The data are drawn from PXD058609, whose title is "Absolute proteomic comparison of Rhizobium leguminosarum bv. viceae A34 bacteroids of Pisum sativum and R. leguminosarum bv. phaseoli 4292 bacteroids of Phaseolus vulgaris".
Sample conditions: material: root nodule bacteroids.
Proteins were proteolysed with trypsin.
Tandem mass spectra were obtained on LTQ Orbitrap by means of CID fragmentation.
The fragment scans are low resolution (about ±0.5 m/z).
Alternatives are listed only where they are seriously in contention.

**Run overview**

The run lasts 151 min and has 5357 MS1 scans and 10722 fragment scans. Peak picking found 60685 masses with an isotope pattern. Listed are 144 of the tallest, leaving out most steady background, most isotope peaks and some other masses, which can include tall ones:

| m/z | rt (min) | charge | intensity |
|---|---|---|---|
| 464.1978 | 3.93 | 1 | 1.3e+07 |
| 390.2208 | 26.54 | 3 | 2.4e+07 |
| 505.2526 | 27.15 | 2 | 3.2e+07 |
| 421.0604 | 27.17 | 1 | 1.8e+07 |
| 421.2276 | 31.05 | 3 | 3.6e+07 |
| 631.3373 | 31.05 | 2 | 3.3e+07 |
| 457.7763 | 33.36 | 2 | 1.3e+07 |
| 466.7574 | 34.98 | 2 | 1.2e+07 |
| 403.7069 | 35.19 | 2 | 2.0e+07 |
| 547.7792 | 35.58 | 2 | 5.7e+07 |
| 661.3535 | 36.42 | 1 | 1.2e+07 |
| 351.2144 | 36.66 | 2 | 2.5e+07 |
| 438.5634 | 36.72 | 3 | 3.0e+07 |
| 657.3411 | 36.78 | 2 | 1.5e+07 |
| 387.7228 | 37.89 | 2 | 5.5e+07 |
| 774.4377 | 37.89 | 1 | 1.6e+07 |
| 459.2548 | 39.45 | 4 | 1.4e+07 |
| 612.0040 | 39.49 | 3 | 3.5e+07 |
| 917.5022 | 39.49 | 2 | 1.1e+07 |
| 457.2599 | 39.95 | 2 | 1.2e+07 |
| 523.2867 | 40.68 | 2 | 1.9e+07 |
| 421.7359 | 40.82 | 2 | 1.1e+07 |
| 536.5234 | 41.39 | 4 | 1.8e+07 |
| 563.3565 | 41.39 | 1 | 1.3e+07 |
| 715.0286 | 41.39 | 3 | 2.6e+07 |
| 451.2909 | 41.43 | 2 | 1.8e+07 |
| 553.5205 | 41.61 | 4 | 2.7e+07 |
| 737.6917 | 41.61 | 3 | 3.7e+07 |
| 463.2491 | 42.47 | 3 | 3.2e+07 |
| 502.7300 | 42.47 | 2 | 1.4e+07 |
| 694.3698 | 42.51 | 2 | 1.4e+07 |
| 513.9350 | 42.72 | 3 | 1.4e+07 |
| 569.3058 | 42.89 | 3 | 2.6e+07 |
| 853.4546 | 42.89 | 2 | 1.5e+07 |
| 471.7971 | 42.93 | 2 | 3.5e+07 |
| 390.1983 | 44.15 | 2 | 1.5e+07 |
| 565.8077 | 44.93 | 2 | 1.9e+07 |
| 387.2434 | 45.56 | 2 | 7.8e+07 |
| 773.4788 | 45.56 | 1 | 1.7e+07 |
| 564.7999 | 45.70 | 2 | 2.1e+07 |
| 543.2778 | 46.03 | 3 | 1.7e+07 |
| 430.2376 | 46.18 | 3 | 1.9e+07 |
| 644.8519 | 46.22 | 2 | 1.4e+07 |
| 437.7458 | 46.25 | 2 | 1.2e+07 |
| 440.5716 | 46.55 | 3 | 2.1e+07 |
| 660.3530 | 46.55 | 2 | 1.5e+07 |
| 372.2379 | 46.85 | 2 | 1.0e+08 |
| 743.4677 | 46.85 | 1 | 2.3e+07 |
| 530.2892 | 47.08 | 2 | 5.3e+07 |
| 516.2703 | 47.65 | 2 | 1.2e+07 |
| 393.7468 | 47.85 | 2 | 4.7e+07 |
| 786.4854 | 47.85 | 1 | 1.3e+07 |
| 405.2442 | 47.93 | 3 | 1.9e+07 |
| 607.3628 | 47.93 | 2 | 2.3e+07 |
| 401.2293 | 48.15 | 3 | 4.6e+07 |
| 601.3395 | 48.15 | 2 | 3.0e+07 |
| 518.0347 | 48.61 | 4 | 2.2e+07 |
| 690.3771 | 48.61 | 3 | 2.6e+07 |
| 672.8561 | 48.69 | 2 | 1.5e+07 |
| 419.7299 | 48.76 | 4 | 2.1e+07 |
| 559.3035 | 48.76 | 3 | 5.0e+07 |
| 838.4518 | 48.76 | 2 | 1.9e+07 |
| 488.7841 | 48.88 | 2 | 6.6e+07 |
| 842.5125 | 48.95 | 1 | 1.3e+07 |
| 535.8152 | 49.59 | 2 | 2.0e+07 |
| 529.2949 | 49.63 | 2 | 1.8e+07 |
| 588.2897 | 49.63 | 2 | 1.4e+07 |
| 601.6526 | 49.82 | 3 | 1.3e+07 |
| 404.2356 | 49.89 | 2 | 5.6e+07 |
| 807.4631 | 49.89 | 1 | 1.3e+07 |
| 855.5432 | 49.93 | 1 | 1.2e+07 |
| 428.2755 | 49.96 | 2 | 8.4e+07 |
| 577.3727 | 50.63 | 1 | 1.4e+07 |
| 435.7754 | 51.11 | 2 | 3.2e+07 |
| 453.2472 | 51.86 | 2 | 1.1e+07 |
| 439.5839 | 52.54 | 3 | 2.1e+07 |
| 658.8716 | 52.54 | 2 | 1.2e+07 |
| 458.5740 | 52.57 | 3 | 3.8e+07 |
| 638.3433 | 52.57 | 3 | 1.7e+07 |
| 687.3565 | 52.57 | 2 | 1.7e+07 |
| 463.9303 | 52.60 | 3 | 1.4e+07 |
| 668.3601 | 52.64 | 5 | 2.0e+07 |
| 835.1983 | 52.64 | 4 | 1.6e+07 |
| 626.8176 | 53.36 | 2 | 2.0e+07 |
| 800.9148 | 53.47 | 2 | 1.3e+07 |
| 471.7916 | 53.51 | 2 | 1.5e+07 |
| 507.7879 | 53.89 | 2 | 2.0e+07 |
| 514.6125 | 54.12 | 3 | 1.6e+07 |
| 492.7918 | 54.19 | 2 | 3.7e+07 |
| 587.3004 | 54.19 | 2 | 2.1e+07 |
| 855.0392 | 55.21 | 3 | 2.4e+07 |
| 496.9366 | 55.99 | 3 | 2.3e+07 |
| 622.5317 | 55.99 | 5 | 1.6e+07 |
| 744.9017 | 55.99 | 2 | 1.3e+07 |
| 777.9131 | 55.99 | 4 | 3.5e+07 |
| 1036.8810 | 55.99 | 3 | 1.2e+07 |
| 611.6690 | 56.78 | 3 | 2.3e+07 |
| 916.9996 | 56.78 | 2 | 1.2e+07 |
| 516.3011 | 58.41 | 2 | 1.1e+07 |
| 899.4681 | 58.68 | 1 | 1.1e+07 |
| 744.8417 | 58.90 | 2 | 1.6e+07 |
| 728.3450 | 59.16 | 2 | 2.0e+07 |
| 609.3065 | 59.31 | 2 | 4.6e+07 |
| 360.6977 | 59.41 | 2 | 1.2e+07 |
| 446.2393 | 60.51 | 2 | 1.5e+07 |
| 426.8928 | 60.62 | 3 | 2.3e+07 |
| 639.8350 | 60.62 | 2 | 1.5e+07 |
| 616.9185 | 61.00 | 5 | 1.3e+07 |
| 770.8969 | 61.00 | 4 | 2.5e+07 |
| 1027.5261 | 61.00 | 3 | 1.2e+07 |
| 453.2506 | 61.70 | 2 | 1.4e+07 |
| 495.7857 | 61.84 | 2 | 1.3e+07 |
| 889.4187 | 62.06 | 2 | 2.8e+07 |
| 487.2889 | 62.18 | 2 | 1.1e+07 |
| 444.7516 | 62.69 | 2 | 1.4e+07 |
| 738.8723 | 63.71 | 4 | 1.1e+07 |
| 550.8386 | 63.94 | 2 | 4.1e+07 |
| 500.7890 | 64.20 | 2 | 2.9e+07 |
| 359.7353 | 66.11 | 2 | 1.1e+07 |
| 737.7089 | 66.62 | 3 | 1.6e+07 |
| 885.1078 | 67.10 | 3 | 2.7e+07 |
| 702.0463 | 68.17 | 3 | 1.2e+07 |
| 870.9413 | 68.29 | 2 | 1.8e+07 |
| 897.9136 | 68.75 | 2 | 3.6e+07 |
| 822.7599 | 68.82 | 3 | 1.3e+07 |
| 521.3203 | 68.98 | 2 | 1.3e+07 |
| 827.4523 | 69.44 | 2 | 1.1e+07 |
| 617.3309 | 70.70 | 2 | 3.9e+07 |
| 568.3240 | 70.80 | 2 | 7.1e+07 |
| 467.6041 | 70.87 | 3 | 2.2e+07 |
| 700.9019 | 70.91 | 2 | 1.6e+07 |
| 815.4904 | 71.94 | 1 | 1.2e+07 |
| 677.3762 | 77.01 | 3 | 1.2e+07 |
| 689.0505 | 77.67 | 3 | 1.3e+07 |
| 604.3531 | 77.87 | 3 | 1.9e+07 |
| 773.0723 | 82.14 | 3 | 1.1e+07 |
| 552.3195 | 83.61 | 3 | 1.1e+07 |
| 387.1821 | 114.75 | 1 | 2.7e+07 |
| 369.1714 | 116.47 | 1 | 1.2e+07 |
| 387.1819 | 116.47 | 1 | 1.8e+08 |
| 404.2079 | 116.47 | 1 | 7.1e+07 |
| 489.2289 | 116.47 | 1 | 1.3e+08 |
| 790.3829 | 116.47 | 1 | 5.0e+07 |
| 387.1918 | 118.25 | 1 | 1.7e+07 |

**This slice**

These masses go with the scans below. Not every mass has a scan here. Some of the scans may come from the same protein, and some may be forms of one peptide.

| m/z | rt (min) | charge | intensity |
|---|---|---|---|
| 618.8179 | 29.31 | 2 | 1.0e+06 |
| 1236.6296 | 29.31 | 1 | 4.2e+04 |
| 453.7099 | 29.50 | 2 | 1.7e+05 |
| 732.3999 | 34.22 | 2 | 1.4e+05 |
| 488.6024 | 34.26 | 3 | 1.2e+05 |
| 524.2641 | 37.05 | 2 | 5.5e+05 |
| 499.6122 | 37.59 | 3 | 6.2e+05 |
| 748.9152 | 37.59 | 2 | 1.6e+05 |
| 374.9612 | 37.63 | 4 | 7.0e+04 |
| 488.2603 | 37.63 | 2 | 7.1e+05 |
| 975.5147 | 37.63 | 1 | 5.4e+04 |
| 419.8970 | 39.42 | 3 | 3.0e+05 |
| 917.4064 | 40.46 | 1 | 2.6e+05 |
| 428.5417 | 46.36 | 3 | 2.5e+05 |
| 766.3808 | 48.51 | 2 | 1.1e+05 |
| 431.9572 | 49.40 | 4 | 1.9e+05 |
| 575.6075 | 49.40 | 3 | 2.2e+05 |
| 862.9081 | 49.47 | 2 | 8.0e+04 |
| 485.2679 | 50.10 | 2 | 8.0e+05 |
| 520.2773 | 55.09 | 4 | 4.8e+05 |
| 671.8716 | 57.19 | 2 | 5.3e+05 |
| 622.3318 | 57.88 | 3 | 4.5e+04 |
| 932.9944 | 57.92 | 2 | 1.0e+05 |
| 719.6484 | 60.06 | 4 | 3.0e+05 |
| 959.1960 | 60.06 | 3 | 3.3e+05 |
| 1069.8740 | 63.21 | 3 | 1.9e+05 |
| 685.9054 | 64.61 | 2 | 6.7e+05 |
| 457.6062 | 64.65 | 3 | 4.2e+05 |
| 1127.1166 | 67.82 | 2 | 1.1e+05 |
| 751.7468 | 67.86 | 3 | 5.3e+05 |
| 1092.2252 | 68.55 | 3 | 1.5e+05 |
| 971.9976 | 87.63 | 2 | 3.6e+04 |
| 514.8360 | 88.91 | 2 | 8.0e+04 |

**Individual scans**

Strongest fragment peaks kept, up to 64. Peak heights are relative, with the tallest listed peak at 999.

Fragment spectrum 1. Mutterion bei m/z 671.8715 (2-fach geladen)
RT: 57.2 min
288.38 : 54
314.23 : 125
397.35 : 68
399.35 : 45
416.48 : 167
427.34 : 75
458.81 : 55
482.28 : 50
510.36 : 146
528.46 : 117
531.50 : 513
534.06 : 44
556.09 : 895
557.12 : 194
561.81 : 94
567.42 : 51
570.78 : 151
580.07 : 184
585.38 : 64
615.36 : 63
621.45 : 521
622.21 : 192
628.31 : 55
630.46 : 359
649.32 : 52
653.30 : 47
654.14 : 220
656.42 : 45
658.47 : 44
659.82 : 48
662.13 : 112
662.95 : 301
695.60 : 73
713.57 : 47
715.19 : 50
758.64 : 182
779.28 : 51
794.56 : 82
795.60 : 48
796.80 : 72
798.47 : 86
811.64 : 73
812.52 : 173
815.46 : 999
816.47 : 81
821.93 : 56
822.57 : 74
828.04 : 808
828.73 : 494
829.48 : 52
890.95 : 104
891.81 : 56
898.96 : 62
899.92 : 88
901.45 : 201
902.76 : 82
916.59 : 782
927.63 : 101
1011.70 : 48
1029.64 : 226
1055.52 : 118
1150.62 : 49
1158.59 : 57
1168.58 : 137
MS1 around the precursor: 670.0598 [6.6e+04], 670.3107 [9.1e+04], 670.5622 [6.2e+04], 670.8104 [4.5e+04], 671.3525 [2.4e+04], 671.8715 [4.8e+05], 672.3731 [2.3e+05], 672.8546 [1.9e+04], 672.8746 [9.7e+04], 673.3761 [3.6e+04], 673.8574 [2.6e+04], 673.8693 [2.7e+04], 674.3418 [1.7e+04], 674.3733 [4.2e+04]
Peptide matches:
  IAELTGQVDQLR	0.99
Peak identities: 815.46 -> y7; 916.59 -> y8; 531.50 -> y4; 630.46 -> y5; 662.95 -> prec-H2O(2+); 1029.64 -> y9; 580.07 -> y10(2+); 758.64 -> y6; 812.52 -> b8; 416.48 -> y3; 510.36 -> b5-H2O; 1168.58 -> b11; 314.23 -> b3; 1055.52 -> b10; 528.46 -> b5; 927.63 -> b9; 798.47 -> y7-NH3; 794.56 -> b8-H2O; 816.47 -> y7 M+1; 427.34 -> b4; 695.60 -> b7-H2O; 585.38 -> b6; 615.36 -> y11(2+); 1158.59 -> y10; 458.81 -> y8(2+); 288.38 -> y2; 567.42 -> b6-H2O; 1150.62 -> b11-H2O; 1011.70 -> y9-H2O; 713.57 -> b7

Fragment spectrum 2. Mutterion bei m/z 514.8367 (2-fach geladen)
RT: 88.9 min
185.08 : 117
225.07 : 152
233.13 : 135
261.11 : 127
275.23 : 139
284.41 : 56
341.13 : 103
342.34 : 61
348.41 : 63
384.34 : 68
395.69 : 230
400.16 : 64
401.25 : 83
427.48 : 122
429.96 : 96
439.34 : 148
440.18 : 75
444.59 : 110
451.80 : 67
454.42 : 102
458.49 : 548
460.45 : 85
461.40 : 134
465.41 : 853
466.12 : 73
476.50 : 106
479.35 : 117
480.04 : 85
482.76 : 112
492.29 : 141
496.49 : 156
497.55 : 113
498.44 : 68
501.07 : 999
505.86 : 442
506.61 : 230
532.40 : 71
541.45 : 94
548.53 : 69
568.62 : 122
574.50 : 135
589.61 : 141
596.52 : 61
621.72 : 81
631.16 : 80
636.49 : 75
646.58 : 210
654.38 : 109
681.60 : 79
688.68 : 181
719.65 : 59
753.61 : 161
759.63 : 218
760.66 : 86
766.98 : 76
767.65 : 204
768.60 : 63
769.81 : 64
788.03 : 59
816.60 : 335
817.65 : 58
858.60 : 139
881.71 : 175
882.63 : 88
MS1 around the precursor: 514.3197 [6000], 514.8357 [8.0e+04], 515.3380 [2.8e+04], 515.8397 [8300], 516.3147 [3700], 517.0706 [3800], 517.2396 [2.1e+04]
Peptide matches: unidentified

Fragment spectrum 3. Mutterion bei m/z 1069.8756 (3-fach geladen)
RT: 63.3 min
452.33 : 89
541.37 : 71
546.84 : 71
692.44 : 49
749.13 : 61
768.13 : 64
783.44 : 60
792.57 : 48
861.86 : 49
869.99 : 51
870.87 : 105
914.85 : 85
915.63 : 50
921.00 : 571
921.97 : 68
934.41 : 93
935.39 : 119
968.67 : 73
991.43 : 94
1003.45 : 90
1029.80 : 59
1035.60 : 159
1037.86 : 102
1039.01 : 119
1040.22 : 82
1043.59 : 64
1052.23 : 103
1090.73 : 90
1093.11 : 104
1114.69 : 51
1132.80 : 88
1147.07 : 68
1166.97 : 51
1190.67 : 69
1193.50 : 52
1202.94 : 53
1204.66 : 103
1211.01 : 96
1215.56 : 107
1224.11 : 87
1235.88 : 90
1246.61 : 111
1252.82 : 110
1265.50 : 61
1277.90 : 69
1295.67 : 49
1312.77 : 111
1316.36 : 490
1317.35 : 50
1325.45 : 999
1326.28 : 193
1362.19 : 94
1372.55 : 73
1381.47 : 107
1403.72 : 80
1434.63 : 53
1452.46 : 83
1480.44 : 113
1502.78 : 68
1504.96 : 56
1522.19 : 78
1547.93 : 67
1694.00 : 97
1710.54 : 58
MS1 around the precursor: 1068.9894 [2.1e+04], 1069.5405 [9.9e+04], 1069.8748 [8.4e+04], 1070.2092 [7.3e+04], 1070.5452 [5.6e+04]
Peptide matches:
  LSNDQPIQIESDKLEIHDQEHTALFTGK with an M+1 precursor	0.45
  LSN[+0.9840]DQPIQIESDKLEIHDQEHTALFTGK	0.10
  LSNDQPIQIESDKLEIHDQ[+0.9840]EHTALFTGK	0.05
  another sequence or form	0.40
Peak identities (first sequence): 1325.45 -> y23(2+); 1316.36 -> y23-H2O(2+); 1039.01 -> b18(2+); 1312.77 -> b23-H2O(2+) or a12; 1246.61 -> y11; 991.43 -> y17(2+) or b9-H2O; 934.41 -> y16(2+); 1235.88 -> b21(2+); 1003.45 -> y9; 1090.73 -> y19-H2O(2+); 452.33 -> y4; 541.37 -> b5-NH3; 1147.07 -> y20-H2O(2+); 749.13 -> y13(2+); 1166.97 -> b20(2+); 1114.69 -> y10-NH3; 869.99 -> y15(2+); 692.44 -> y12(2+)

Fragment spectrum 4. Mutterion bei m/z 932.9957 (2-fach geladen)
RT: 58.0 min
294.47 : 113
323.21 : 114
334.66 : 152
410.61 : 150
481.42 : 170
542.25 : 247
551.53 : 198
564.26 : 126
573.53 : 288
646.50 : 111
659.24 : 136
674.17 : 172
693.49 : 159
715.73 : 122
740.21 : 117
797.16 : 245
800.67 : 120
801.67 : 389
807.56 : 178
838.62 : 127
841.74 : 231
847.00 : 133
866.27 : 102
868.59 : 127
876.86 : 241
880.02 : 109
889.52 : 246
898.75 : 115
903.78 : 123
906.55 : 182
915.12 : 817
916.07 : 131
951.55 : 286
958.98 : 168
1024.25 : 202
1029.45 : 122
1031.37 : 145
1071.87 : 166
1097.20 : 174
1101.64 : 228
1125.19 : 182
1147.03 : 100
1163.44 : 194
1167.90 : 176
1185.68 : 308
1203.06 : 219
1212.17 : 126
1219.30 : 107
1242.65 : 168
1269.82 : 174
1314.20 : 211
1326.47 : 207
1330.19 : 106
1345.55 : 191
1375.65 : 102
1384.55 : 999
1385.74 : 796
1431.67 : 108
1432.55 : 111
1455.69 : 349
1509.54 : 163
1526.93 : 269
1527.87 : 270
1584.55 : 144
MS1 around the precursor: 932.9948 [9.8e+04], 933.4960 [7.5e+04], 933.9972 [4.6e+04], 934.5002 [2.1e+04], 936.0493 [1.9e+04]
Peptide matches:
  APAVAAPADSVNVEALNQK	0.85
  another sequence or form	0.15
Peak identities: 1384.55 -> y13; 915.12 -> y8; 1385.74 -> y13 M+1; 801.67 -> y7; 1455.69 -> y14; 573.53 -> y5; 1527.87 -> y15 M+1; 1526.93 -> y15; 1101.64 -> y10; 551.53 -> y10(2+); 1163.44 -> b13; 1345.55 -> b15-H2O; 481.42 -> b6; 916.07 -> y8 M+1

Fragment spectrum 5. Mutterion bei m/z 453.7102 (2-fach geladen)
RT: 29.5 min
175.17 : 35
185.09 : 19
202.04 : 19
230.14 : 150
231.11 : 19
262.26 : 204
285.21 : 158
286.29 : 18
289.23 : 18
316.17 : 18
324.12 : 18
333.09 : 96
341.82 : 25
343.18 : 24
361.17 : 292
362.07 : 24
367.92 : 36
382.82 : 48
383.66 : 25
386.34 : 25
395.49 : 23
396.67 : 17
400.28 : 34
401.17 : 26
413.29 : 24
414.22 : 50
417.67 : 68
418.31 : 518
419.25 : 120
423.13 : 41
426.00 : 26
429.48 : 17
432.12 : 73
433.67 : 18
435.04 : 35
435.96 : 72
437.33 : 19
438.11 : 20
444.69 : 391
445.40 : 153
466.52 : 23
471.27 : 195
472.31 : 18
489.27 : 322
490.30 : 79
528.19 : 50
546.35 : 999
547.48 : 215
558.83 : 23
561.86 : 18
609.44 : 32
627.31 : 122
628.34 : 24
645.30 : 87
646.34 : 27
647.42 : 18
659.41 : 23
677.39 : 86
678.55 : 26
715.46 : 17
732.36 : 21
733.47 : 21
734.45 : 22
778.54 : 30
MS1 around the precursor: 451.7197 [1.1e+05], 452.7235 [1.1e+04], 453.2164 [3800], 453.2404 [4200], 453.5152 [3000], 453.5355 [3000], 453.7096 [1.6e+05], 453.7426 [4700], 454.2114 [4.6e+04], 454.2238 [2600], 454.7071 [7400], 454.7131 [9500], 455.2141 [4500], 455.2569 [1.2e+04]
Peptide matches:
  DGGMGAGVSR	0.99
Peak identities: 546.35 -> y6; 418.31 -> y4; 444.69 -> prec-H2O(2+); 489.27 -> y5 or b6; 361.17 -> b4; 547.48 -> y6 M+1; 262.26 -> y2; 471.27 -> y5-H2O or b6-H2O; 230.14 -> b3; 627.31 -> b8-H2O; 419.25 -> y4 M+1; 333.09 -> a4; 645.30 -> b8; 677.39 -> y7; 528.19 -> b7-H2O; 175.17 -> y1; 646.34 -> b8 M+1; 678.55 -> y7 M+1; 628.34 -> b8-H2O M+1; 362.07 -> b4 M+1; 659.41 -> y7-H2O; 734.45 -> y8; 732.36 -> b9

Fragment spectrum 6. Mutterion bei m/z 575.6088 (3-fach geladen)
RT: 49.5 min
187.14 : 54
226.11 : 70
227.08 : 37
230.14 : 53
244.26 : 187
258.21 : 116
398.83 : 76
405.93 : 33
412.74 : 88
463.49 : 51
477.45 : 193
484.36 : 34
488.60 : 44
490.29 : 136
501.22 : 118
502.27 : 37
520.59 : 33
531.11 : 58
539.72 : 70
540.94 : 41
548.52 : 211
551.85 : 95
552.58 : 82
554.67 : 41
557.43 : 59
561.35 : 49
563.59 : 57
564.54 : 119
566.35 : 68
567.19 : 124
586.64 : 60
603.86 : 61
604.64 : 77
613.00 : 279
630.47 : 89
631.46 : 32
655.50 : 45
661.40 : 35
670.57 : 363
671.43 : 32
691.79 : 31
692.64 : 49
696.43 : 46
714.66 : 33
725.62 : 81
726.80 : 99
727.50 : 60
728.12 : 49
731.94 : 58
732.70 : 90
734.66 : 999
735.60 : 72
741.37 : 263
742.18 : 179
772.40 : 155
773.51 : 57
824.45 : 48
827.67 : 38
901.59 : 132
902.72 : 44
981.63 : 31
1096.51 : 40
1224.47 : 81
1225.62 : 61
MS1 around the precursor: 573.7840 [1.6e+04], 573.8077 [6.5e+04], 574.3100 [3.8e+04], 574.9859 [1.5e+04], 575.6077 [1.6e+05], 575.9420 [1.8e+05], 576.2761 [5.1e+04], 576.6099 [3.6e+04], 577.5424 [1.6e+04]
Peptide matches:
  AWKDEGHEGEWGVPK	0.99
Peak identities: 734.66 -> y13(2+); 670.57 -> y12(2+); 613.00 -> y11(2+); 741.37 -> b13(2+); 548.52 -> y10(2+); 477.45 -> b8(2+); 244.26 -> y2; 772.40 -> y7; 490.29 -> y13(3+); 901.59 -> y8; 501.22 -> b4; 258.21 -> b2; 630.47 -> b5; 412.74 -> b7(2+); 1224.47 -> y11; 725.62 -> y13-H2O(2+); 1225.62 -> y11 M+1; 773.51 -> y7 M+1; 230.14 -> a2; 824.45 -> b7; 902.72 -> y8 M+1; 827.67 -> y14(2+); 502.27 -> b4 M+1; 631.46 -> b5 M+1; 691.79 -> b12(2+)

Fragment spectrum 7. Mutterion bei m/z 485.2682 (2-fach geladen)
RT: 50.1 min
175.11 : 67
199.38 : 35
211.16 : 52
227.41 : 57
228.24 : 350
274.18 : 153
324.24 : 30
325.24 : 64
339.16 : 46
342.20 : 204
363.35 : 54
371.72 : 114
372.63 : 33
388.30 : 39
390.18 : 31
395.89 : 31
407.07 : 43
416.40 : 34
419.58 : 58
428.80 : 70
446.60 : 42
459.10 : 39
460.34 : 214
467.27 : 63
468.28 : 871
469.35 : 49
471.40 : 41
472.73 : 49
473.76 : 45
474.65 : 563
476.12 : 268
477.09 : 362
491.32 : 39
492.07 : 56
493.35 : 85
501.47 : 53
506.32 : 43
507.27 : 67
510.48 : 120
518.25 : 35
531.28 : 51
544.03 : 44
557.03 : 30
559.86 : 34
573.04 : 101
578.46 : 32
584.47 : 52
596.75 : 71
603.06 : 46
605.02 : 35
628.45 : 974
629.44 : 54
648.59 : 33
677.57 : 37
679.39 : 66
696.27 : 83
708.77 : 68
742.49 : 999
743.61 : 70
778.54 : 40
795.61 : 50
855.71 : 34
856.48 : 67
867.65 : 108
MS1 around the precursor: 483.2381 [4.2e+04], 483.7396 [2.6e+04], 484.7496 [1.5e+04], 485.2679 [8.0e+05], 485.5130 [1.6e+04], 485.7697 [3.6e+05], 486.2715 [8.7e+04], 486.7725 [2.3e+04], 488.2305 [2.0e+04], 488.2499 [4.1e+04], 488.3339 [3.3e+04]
Peptide matches:
  INNPAWVR	0.99
Peak identities: 742.49 -> y6; 628.45 -> y5; 228.24 -> b2; 476.12 -> prec-H2O(2+); 460.34 -> y3; 342.20 -> b3; 274.18 -> y2; 510.48 -> b5; 371.72 -> y6(2+); 493.35 -> b5-NH3; 696.27 -> b6; 743.61 -> y6 M+1; 175.11 -> y1; 856.48 -> y7; 679.39 -> b6-NH3; 325.24 -> b3-NH3; 629.44 -> y5 M+1; 211.16 -> b2-NH3; 531.28 -> y4; 795.61 -> b7; 324.24 -> b3-H2O

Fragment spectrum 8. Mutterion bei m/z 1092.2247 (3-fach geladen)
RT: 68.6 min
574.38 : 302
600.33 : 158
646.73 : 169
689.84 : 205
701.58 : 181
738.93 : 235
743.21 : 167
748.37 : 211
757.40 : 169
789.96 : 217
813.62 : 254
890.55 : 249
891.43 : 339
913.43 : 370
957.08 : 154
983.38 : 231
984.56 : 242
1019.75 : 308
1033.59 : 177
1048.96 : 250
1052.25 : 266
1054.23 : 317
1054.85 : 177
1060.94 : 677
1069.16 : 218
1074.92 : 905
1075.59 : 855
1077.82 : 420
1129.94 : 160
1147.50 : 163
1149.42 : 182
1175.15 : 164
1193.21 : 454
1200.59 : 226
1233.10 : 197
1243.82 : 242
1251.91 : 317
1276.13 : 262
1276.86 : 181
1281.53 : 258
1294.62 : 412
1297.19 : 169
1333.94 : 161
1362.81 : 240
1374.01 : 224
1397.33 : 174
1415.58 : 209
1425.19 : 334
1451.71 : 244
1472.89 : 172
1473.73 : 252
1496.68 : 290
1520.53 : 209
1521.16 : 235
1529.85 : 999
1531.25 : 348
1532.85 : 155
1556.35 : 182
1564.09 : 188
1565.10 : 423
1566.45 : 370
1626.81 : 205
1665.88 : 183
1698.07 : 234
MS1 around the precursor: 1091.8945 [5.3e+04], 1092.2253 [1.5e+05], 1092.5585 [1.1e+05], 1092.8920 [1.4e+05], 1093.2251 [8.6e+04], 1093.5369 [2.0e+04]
Peptide matches:
  IAELTGQVDQLRSTLAQSSEQQTTN[+0.9840]GADIAK	0.55
  IAELTGQVDQ[+0.9840]LRSTLAQSSEQQTTNGADIAK	0.10
  IAELTGQ[+0.9840]VDQLRSTLAQSSEQQTTNGADIAK	0.10
  IAELTGQVDQLRSTLAQSSEQQ[+0.9840]TTNGADIAK	0.10
  another sequence or form	0.15
The peaks do not settle the modification site.
Peak identities (first sequence): 1565.10 -> b30(2+); 913.43 -> b17(2+); 891.43 -> y9; 1425.19 -> y27(2+); 1054.23 -> y20(2+); 1019.75 -> y10; 574.38 -> y6; 1281.53 -> y24(2+); 813.62 -> b15(2+); 789.96 -> y15(2+); 1415.58 -> b27(2+) or y27-H2O(2+); 1276.86 -> y12; 1054.85 -> y30(3+); 1472.89 -> b28(2+); 1147.50 -> y11

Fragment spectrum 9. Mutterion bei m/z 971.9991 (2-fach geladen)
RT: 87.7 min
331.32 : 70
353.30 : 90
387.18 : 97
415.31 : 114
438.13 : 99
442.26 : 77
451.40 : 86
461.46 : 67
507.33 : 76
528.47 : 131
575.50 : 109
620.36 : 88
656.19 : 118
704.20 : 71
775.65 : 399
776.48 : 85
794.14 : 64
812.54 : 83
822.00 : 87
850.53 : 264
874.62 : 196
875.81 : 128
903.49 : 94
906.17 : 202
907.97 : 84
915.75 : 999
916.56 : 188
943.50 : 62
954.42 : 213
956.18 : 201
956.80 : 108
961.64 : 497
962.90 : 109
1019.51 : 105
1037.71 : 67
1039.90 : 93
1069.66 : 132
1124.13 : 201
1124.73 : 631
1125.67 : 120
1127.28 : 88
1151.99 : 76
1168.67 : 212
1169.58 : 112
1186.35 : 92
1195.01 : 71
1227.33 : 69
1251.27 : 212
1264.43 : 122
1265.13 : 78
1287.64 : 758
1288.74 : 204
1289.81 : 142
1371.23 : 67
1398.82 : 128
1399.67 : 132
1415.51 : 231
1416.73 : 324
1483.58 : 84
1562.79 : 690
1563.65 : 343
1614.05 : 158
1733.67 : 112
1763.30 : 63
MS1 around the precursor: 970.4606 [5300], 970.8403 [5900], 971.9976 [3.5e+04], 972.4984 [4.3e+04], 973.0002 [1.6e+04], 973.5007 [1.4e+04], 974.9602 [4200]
Peptide matches:
  IPGIFQYYSVAEDELAK	0.99
Peak identities: 915.75 -> y16(2+); 1287.64 -> y11; 1562.79 -> y13; 1124.73 -> y10; 961.64 -> y9; 775.65 -> y7; 1563.65 -> y13 M+1; 1168.67 -> b10; 1288.74 -> y11 M+1; 874.62 -> y8; 1069.66 -> b9; 1399.67 -> y12-NH3 M+1; 528.47 -> b5; 1398.82 -> y12-NH3; 875.81 -> y8 M+1; 1125.67 -> y10 M+1; 1169.58 -> b10 M+1; 575.50 -> y5; 438.13 -> y8(2+); 353.30 -> a4; 776.48 -> y7 M+1; 1483.58 -> b13; 442.26 -> y4-H2O; 331.32 -> y3; 943.50 -> y9-H2O

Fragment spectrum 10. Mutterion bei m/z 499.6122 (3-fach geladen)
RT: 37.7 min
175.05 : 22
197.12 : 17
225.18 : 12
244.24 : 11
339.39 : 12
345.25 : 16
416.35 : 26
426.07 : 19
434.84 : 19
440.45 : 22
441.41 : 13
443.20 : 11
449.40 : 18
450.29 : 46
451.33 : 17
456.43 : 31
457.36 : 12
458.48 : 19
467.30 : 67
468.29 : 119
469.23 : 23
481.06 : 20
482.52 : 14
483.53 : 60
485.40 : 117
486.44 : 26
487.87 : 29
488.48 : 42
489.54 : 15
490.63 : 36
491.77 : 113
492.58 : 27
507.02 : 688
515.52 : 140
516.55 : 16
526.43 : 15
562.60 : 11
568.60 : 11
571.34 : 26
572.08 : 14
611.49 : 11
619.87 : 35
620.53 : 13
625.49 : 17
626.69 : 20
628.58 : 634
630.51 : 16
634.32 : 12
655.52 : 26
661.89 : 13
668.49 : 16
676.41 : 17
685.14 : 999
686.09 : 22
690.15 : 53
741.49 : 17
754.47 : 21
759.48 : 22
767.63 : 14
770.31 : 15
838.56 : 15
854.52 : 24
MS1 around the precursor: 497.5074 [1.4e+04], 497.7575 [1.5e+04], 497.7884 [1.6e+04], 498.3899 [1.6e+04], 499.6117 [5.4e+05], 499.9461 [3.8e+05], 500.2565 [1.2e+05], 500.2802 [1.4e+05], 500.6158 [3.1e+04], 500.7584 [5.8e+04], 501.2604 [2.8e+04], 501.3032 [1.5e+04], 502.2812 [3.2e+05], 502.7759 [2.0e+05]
Peptide matches:
  KLNEPREDVAVAR	0.99
Peak identities: 685.14 -> y12(2+); 507.02 -> y9(2+); 628.58 -> y11(2+); 515.52 -> y5; 468.29 -> b4-NH3; 485.40 -> b4; 491.77 -> b8(2+); 467.30 -> b4-H2O; 416.35 -> y4; 571.34 -> y10(2+); 486.44 -> b4 M+1; 469.23 -> b4-NH3 M+1; 175.05 -> y1; 759.48 -> y7; 516.55 -> y5 M+1

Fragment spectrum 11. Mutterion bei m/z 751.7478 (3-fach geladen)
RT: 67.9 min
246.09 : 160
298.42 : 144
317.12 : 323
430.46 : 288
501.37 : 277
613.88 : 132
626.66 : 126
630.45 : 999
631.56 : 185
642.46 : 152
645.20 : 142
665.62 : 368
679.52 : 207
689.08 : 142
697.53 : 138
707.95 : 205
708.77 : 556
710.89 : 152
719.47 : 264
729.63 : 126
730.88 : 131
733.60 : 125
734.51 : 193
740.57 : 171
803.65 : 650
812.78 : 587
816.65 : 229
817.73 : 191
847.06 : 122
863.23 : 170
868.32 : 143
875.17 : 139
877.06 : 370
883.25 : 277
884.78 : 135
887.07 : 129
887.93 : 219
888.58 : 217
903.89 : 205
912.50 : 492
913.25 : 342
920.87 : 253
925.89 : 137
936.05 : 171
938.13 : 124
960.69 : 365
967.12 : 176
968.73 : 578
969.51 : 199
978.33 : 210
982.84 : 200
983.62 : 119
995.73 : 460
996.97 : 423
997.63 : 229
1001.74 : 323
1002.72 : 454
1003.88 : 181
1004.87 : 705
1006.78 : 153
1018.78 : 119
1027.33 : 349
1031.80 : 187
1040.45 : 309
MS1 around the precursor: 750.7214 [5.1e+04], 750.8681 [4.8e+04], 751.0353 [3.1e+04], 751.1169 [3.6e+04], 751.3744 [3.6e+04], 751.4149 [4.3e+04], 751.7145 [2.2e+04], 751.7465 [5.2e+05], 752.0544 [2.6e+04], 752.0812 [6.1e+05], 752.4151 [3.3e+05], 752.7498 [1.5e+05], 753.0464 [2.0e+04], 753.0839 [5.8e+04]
Peptide matches:
  SLVSVRPVGNIEGESVEAIAAR	0.99
Peak identities: 630.45 -> y6; 1004.87 -> b20(2+); 812.78 -> b16(2+); 708.77 -> y14(2+); 912.50 -> b18(2+); 1002.72 -> y10; 877.06 -> b17(2+); 1027.33 -> y20(2+); 317.12 -> y3; 1040.45 -> b21(2+); 430.46 -> y4; 501.37 -> y5; 719.47 -> b14(2+); 816.65 -> y8; 631.56 -> y6 M+1; 1003.88 -> y10 M+1; 246.09 -> y2; 642.46 -> b6; 884.78 -> y17(2+); 626.66 -> b12(2+); 729.63 -> y7

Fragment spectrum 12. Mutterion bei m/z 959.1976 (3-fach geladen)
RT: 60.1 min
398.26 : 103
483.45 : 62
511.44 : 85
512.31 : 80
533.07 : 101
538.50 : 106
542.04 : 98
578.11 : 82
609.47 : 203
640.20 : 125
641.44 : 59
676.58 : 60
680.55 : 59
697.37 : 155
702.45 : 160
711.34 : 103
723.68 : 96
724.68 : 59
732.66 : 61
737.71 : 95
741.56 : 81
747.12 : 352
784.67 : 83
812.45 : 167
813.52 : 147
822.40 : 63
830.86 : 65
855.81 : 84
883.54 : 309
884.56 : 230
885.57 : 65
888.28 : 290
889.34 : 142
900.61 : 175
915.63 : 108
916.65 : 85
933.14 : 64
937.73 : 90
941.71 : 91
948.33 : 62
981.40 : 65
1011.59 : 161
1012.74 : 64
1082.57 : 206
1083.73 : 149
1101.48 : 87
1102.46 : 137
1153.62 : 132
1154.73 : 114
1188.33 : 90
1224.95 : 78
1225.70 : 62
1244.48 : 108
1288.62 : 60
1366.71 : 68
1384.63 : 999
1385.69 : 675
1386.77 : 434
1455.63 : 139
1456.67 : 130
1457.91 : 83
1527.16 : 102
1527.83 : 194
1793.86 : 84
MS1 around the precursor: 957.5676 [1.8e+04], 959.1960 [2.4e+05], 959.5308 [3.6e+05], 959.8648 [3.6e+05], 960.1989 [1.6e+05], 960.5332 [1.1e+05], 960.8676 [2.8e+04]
Relative to scan 4, the neutral mass is about 1010.59 Da heavier. Shared peaks include that scan's y10, y13 and y14.
Peptide matches:
  RVAALETAAKAPAVAAPADSVNVEALNQK	0.99
Peak identities: 1384.63 -> y13; 1385.69 -> y13 M+1; 883.54 -> b9; 888.28 -> b19(2+); 1082.57 -> b11; 812.45 -> b8; 1011.59 -> b10; 702.45 -> y6; 1083.73 -> b11 M+1; 1455.63 -> y14; 1456.67 -> y14 M+1; 640.20 -> b6; 915.63 -> y8; 1244.48 -> b26(2+); 711.34 -> b15(2+); 398.26 -> b4; 542.04 -> b11(2+); 737.71 -> b16-H2O(2+); 1101.48 -> y10; 511.44 -> b5; 1793.86 -> y18; 741.56 -> b7; 1366.71 -> y13-H2O; 981.40 -> b21(2+); 830.86 -> b18(2+); 1012.74 -> b10 M+1; 933.14 -> y19(2+); 483.45 -> a5

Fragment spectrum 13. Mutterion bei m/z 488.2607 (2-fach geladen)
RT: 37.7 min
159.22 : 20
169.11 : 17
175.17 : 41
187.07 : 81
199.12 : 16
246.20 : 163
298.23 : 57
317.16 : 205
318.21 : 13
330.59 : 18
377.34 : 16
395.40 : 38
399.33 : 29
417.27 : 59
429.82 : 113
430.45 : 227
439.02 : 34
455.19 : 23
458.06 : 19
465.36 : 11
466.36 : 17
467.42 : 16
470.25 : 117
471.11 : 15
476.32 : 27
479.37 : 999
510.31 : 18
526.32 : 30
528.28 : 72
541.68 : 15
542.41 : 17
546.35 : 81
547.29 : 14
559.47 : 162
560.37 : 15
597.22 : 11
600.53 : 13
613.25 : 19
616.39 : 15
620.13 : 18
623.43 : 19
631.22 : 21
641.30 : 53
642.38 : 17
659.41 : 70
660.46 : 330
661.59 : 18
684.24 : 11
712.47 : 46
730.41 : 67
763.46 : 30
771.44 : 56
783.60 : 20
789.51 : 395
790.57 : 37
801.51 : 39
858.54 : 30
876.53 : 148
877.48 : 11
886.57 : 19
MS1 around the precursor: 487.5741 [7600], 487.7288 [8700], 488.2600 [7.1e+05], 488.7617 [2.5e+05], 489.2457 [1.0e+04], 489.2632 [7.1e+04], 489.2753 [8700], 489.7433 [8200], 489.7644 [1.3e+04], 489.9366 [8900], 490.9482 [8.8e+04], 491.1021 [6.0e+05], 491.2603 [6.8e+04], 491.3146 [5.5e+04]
Peptide matches:
  VSETELAAR	0.99
Peak identities: 479.37 -> prec-H2O(2+); 789.51 -> y7; 660.46 -> y6; 430.45 -> y4; 317.16 -> y3; 246.20 -> y2; 559.47 -> y5; 876.53 -> y8; 429.82 -> y8-H2O(2+); 546.35 -> b5; 187.07 -> b2; 528.28 -> b5-H2O; 659.41 -> b6; 730.41 -> b7; 417.27 -> b4; 298.23 -> b3-H2O; 771.44 -> y7-H2O; 641.30 -> b6-H2O; 712.47 -> b7-H2O; 175.17 -> y1; 801.51 -> b8; 395.40 -> y7(2+); 790.57 -> y7 M+1; 439.02 -> y8(2+); 858.54 -> y8-H2O; 399.33 -> b4-H2O; 783.60 -> b8-H2O; 159.22 -> a2; 661.59 -> y6 M+1; 560.37 -> y5 M+1; 547.29 -> b5 M+1; 877.48 -> y8 M+1

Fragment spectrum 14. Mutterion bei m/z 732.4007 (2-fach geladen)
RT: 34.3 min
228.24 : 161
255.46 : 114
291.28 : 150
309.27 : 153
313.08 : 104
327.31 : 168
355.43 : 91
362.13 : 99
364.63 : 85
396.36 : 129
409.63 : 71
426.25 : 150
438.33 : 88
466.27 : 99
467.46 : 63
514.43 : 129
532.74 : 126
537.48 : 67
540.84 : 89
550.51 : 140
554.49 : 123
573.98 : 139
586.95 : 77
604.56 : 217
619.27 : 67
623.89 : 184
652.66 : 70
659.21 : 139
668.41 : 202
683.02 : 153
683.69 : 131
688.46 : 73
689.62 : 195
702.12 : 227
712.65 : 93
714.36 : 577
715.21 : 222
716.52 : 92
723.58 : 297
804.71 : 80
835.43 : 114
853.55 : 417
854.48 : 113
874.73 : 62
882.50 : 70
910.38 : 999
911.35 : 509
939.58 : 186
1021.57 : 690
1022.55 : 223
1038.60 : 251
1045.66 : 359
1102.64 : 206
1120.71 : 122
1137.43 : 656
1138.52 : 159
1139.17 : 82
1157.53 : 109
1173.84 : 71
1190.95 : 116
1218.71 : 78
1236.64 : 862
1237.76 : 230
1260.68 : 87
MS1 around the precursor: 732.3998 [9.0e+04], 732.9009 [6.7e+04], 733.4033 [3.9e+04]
Peptide matches:
  VKVVQGTTTMQSGK	0.99
Peak identities: 910.38 -> y9; 1236.64 -> y12; 1021.57 -> y10-NH3; 1137.43 -> y11; 911.35 -> y9 M+1; 853.55 -> y8; 1045.66 -> b10; 723.58 -> prec-H2O(2+); 1038.60 -> y10; 1237.76 -> y12 M+1; 1022.55 -> y10-NH3 M+1; 327.31 -> b3; 228.24 -> b2; 1138.52 -> y11 M+1; 683.02 -> y13(2+); 309.27 -> b3-H2O; 291.28 -> y3; 426.25 -> b4; 554.49 -> b5; 835.43 -> y8-H2O; 854.48 -> y8 M+1; 1260.68 -> b12; 1218.71 -> y12-H2O; 1173.84 -> b11; 537.48 -> b5-NH3

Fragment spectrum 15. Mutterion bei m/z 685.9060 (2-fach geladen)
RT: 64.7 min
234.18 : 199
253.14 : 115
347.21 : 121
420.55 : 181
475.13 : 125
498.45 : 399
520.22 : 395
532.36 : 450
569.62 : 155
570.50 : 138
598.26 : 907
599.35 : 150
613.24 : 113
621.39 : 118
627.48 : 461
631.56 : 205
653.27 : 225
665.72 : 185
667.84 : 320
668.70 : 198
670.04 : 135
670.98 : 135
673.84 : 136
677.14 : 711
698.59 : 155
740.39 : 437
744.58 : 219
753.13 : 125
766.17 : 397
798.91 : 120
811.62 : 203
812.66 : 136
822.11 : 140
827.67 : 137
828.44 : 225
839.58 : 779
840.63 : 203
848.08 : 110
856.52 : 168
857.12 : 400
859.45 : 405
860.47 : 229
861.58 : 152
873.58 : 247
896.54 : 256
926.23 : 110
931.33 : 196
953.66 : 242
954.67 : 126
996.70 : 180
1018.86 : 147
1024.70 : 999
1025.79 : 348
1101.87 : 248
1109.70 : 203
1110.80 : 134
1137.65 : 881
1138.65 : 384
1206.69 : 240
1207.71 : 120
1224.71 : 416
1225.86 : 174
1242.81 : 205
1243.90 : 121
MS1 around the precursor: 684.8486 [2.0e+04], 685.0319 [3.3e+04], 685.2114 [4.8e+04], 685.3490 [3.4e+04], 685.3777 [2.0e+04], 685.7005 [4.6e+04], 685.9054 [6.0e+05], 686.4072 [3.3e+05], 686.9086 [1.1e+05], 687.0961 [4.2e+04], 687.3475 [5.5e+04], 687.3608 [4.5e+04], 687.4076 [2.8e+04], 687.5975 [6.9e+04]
Peptide matches:
  IRVEELVGGALSK	0.99
Peak identities: 1024.70 -> b10; 1137.65 -> b11; 839.58 -> b7; 677.14 -> prec-H2O(2+); 627.48 -> b5; 532.36 -> y6; 740.39 -> b6; 1224.71 -> b12; 498.45 -> b4; 1138.65 -> b11 M+1; 1025.79 -> b10 M+1; 896.54 -> b8; 1101.87 -> y11; 873.58 -> y9; 953.66 -> b9; 1206.69 -> b12-H2O; 744.58 -> y8; 631.56 -> y7; 840.63 -> b7 M+1; 234.18 -> y2; 1225.86 -> b12 M+1; 856.52 -> y9-NH3; 954.67 -> b9 M+1; 475.13 -> y5; 347.21 -> y3; 253.14 -> b2-NH3

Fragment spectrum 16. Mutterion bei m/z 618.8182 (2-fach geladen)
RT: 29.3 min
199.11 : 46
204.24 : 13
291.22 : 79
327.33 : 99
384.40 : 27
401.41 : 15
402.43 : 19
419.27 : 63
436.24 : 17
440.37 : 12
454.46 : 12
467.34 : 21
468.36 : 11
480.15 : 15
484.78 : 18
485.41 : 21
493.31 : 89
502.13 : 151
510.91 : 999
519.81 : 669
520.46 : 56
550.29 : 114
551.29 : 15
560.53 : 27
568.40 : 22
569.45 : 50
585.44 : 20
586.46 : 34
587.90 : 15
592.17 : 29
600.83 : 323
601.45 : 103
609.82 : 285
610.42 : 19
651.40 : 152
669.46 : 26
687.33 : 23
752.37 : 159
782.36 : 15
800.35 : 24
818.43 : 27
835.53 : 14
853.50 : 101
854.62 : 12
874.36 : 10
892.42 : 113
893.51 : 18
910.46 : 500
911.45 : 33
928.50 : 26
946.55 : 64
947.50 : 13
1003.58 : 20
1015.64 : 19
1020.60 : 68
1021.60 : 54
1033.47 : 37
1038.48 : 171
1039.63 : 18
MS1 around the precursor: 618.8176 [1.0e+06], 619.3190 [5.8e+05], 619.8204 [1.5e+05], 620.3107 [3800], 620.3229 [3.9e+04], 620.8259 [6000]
Against scan 14, the neutral mass is about 227.16 Da lighter. The peaks in common include that scan's y3, y8, y9 and y10. Moved by the same mass: that scan's b4 to 199.11 (b2 here), b5 to 327.33 (b3 here), b10 to 818.43 (b8 here), b11 to 946.55 (b9 here), b12 to 1033.47 (b10 here).
Peptide matches:
  VVQGTTTMQSGK	0.99
Peak identities: 510.91 -> y10-H2O(2+); 519.81 -> y10(2+); 910.46 -> y9; 609.82 -> prec-H2O(2+); 1038.48 -> y10; 752.37 -> y7; 651.40 -> y6; 550.29 -> y5; 892.42 -> y9-H2O; 853.50 -> y8; 327.33 -> b3; 291.22 -> y3; 1020.60 -> y10-H2O; 946.55 -> b9; 419.27 -> y4; 199.11 -> b2; 1033.47 -> b10; 586.46 -> b6; 911.45 -> y9 M+1; 818.43 -> b8; 384.40 -> b4; 669.46 -> b7-H2O; 928.50 -> b9-H2O; 800.35 -> b8-H2O; 687.33 -> b7; 568.40 -> b6-H2O; 467.34 -> b5-H2O; 485.41 -> b5; 1039.63 -> y10 M+1; 551.29 -> y5 M+1; 947.50 -> b9 M+1; 854.62 -> y8 M+1

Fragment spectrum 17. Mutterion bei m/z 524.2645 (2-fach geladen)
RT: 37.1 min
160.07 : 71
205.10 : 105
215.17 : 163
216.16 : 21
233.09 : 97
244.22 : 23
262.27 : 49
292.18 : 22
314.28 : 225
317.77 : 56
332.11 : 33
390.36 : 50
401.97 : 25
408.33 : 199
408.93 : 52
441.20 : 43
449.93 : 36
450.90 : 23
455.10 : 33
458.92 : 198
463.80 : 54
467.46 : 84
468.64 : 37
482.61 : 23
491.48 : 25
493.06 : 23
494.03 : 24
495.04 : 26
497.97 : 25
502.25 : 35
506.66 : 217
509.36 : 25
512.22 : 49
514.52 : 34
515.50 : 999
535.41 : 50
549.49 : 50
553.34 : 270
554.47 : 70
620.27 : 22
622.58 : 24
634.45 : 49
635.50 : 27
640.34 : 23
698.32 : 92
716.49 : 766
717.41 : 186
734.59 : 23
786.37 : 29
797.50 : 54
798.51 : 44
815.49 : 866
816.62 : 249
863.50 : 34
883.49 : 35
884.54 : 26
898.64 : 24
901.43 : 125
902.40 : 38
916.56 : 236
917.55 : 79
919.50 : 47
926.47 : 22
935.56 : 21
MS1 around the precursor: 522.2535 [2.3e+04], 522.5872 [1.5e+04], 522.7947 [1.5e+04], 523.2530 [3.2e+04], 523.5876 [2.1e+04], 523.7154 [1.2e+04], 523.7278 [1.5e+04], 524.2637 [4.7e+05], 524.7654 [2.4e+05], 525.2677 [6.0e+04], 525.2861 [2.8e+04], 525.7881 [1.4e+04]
Peptide matches:
  MTVYYKDK	0.99
Peak identities: 515.50 -> prec-H2O(2+); 815.49 -> y6; 716.49 -> y5; 553.34 -> y4; 816.62 -> y6 M+1; 916.56 -> y7; 314.28 -> b3-H2O; 408.33 -> y6(2+); 458.92 -> y7(2+); 717.41 -> y5 M+1; 215.17 -> b2-H2O; 901.43 -> b7; 205.10 -> a2; 233.09 -> b2; 698.32 -> y5-H2O; 917.55 -> y7 M+1; 554.47 -> y4 M+1; 797.50 -> y6-H2O; 535.41 -> y4-H2O; 390.36 -> y3; 262.27 -> y2; 902.40 -> b7 M+1; 883.49 -> b7-H2O; 332.11 -> b3; 786.37 -> b6; 244.22 -> y2-H2O; 640.34 -> b5-H2O

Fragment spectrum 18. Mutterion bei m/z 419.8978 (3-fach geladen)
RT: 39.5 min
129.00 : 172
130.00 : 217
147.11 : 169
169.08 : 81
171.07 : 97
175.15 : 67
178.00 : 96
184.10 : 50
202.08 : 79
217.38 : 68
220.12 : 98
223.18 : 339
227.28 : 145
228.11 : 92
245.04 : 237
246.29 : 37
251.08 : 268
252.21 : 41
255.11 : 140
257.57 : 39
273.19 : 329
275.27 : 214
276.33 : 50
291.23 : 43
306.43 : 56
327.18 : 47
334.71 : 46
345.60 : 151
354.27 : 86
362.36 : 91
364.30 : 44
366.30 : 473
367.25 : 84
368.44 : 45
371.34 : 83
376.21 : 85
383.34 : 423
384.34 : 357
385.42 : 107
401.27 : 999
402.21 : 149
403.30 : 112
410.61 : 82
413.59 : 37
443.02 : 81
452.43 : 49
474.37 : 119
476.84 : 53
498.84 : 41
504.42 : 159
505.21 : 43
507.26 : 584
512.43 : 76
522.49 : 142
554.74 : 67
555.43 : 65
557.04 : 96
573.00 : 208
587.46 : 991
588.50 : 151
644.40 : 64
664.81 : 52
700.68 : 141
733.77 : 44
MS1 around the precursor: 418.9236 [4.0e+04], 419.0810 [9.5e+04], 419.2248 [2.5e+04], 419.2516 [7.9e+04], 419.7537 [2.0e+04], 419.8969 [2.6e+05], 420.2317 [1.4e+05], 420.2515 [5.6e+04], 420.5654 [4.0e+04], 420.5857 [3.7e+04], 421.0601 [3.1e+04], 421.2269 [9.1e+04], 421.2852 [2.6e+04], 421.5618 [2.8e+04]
Peptide matches: unidentified

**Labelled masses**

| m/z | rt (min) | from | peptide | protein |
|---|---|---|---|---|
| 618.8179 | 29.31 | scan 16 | VVQGTTTMQSGK | LPS ABC transporter substrate-binding protein LptA (A0ABD7PL64) |
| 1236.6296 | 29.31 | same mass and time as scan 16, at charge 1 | VVQGTTTMQSGK | LPS ABC transporter substrate-binding protein LptA (A0ABD7PL64) |
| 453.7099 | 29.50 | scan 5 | DGGMGAGVSR | hslU |
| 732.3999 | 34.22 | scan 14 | VKVVQGTTTMQSGK | LPS ABC transporter substrate-binding protein LptA (A0ABD7PL64) |
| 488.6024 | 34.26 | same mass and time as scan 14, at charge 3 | VKVVQGTTTMQSGK | LPS ABC transporter substrate-binding protein LptA (A0ABD7PL64) |
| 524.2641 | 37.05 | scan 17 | MTVYYKDK | LPS ABC transporter substrate-binding protein LptA (A0ABD7PL64) |
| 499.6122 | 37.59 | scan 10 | KLNEPREDVAVAR | YbgF trimerisation domain-containing protein (A0A6P0DJV1) |
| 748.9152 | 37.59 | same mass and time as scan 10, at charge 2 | KLNEPREDVAVAR | YbgF trimerisation domain-containing protein (A0A6P0DJV1) |
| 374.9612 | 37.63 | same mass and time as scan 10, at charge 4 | KLNEPREDVAVAR | YbgF trimerisation domain-containing protein (A0A6P0DJV1) |
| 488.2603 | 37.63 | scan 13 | VSETELAAR | ilvD |
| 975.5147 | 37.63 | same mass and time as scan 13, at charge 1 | VSETELAAR | ilvD |
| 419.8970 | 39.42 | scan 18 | unassigned | - |
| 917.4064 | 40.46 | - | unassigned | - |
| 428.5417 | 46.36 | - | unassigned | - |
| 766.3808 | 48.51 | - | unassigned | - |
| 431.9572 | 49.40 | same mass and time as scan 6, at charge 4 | AWKDEGHEGEWGVPK | Sugar ABC transporter substrate-binding protein (A0A2Z4YNK9) |
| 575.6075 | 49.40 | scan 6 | AWKDEGHEGEWGVPK | Sugar ABC transporter substrate-binding protein (A0A2Z4YNK9) |
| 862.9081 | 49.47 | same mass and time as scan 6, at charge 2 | AWKDEGHEGEWGVPK | Sugar ABC transporter substrate-binding protein (A0A2Z4YNK9) |
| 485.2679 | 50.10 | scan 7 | INNPAWVR | Sugar ABC transporter substrate-binding protein (A0A2Z4YNK9) |
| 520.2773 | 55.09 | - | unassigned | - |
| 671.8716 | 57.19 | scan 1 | IAELTGQVDQLR | YbgF trimerisation domain-containing protein (A0A6P0DJV1) |
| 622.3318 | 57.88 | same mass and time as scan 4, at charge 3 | APAVAAPADSVNVEALNQK | YbgF trimerisation domain-containing protein (A0A6P0DJV1) |
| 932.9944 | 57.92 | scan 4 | APAVAAPADSVNVEALNQK | YbgF trimerisation domain-containing protein (A0A6P0DJV1) |
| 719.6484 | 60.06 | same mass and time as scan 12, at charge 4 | RVAALETAAKAPAVAAPADSVNVEALNQK | YbgF trimerisation domain-containing protein (A0A6P0DJV1) |
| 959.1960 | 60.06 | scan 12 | RVAALETAAKAPAVAAPADSVNVEALNQK | YbgF trimerisation domain-containing protein (A0A6P0DJV1) |
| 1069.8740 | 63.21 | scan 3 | LSNDQPIQIESDKLEIHDQEHTALFTGK with an M+1 precursor (only a guess) | LPS ABC transporter substrate-binding protein LptA (A0ABD7PL64), if the peptide is right |
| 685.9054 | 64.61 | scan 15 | IRVEELVGGALSK | YbgF trimerisation domain-containing protein (A0A6P0DJV1) |
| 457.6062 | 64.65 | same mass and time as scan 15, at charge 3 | IRVEELVGGALSK | YbgF trimerisation domain-containing protein (A0A6P0DJV1) |
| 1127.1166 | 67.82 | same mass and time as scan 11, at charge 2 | SLVSVRPVGNIEGESVEAIAAR | YbgF trimerisation domain-containing protein (A0A6P0DJV1) |
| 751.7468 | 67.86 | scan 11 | SLVSVRPVGNIEGESVEAIAAR | YbgF trimerisation domain-containing protein (A0A6P0DJV1) |
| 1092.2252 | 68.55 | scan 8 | IAELTGQVDQLRSTLAQSSEQQTTN[+0.9840]GADIAK (site uncertain) | YbgF trimerisation domain-containing protein (A0A6P0DJV1) |
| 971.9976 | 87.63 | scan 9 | IPGIFQYYSVAEDELAK | Sugar ABC transporter substrate-binding protein (A0A2Z4YNK9) |
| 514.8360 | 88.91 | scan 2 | unassigned | - |

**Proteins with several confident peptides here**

- Scans 1, 4, 8, 10, 11, 12 and 15: 7 peptides of YbgF trimerisation domain-containing protein (GUK36_21345, A0A6P0DJV1). These scans cover residues 171-230, 238-250, 335-356 and 395-407 of its 416 residues.
- Scans 6, 7 and 9: 3 peptides of Sugar ABC transporter substrate-binding protein (DLJ82_5088, A0A2Z4YNK9). These scans cover residues 226-240, 307-314 and 496-512 of its 553 residues.
- Scans 14, 16 and 17: 3 peptides of LPS ABC transporter substrate-binding protein LptA (ELI19_00250, A0ABD7PL64). These scans cover residues 72-93 of its 213 residues. Scan 3 may belong here too.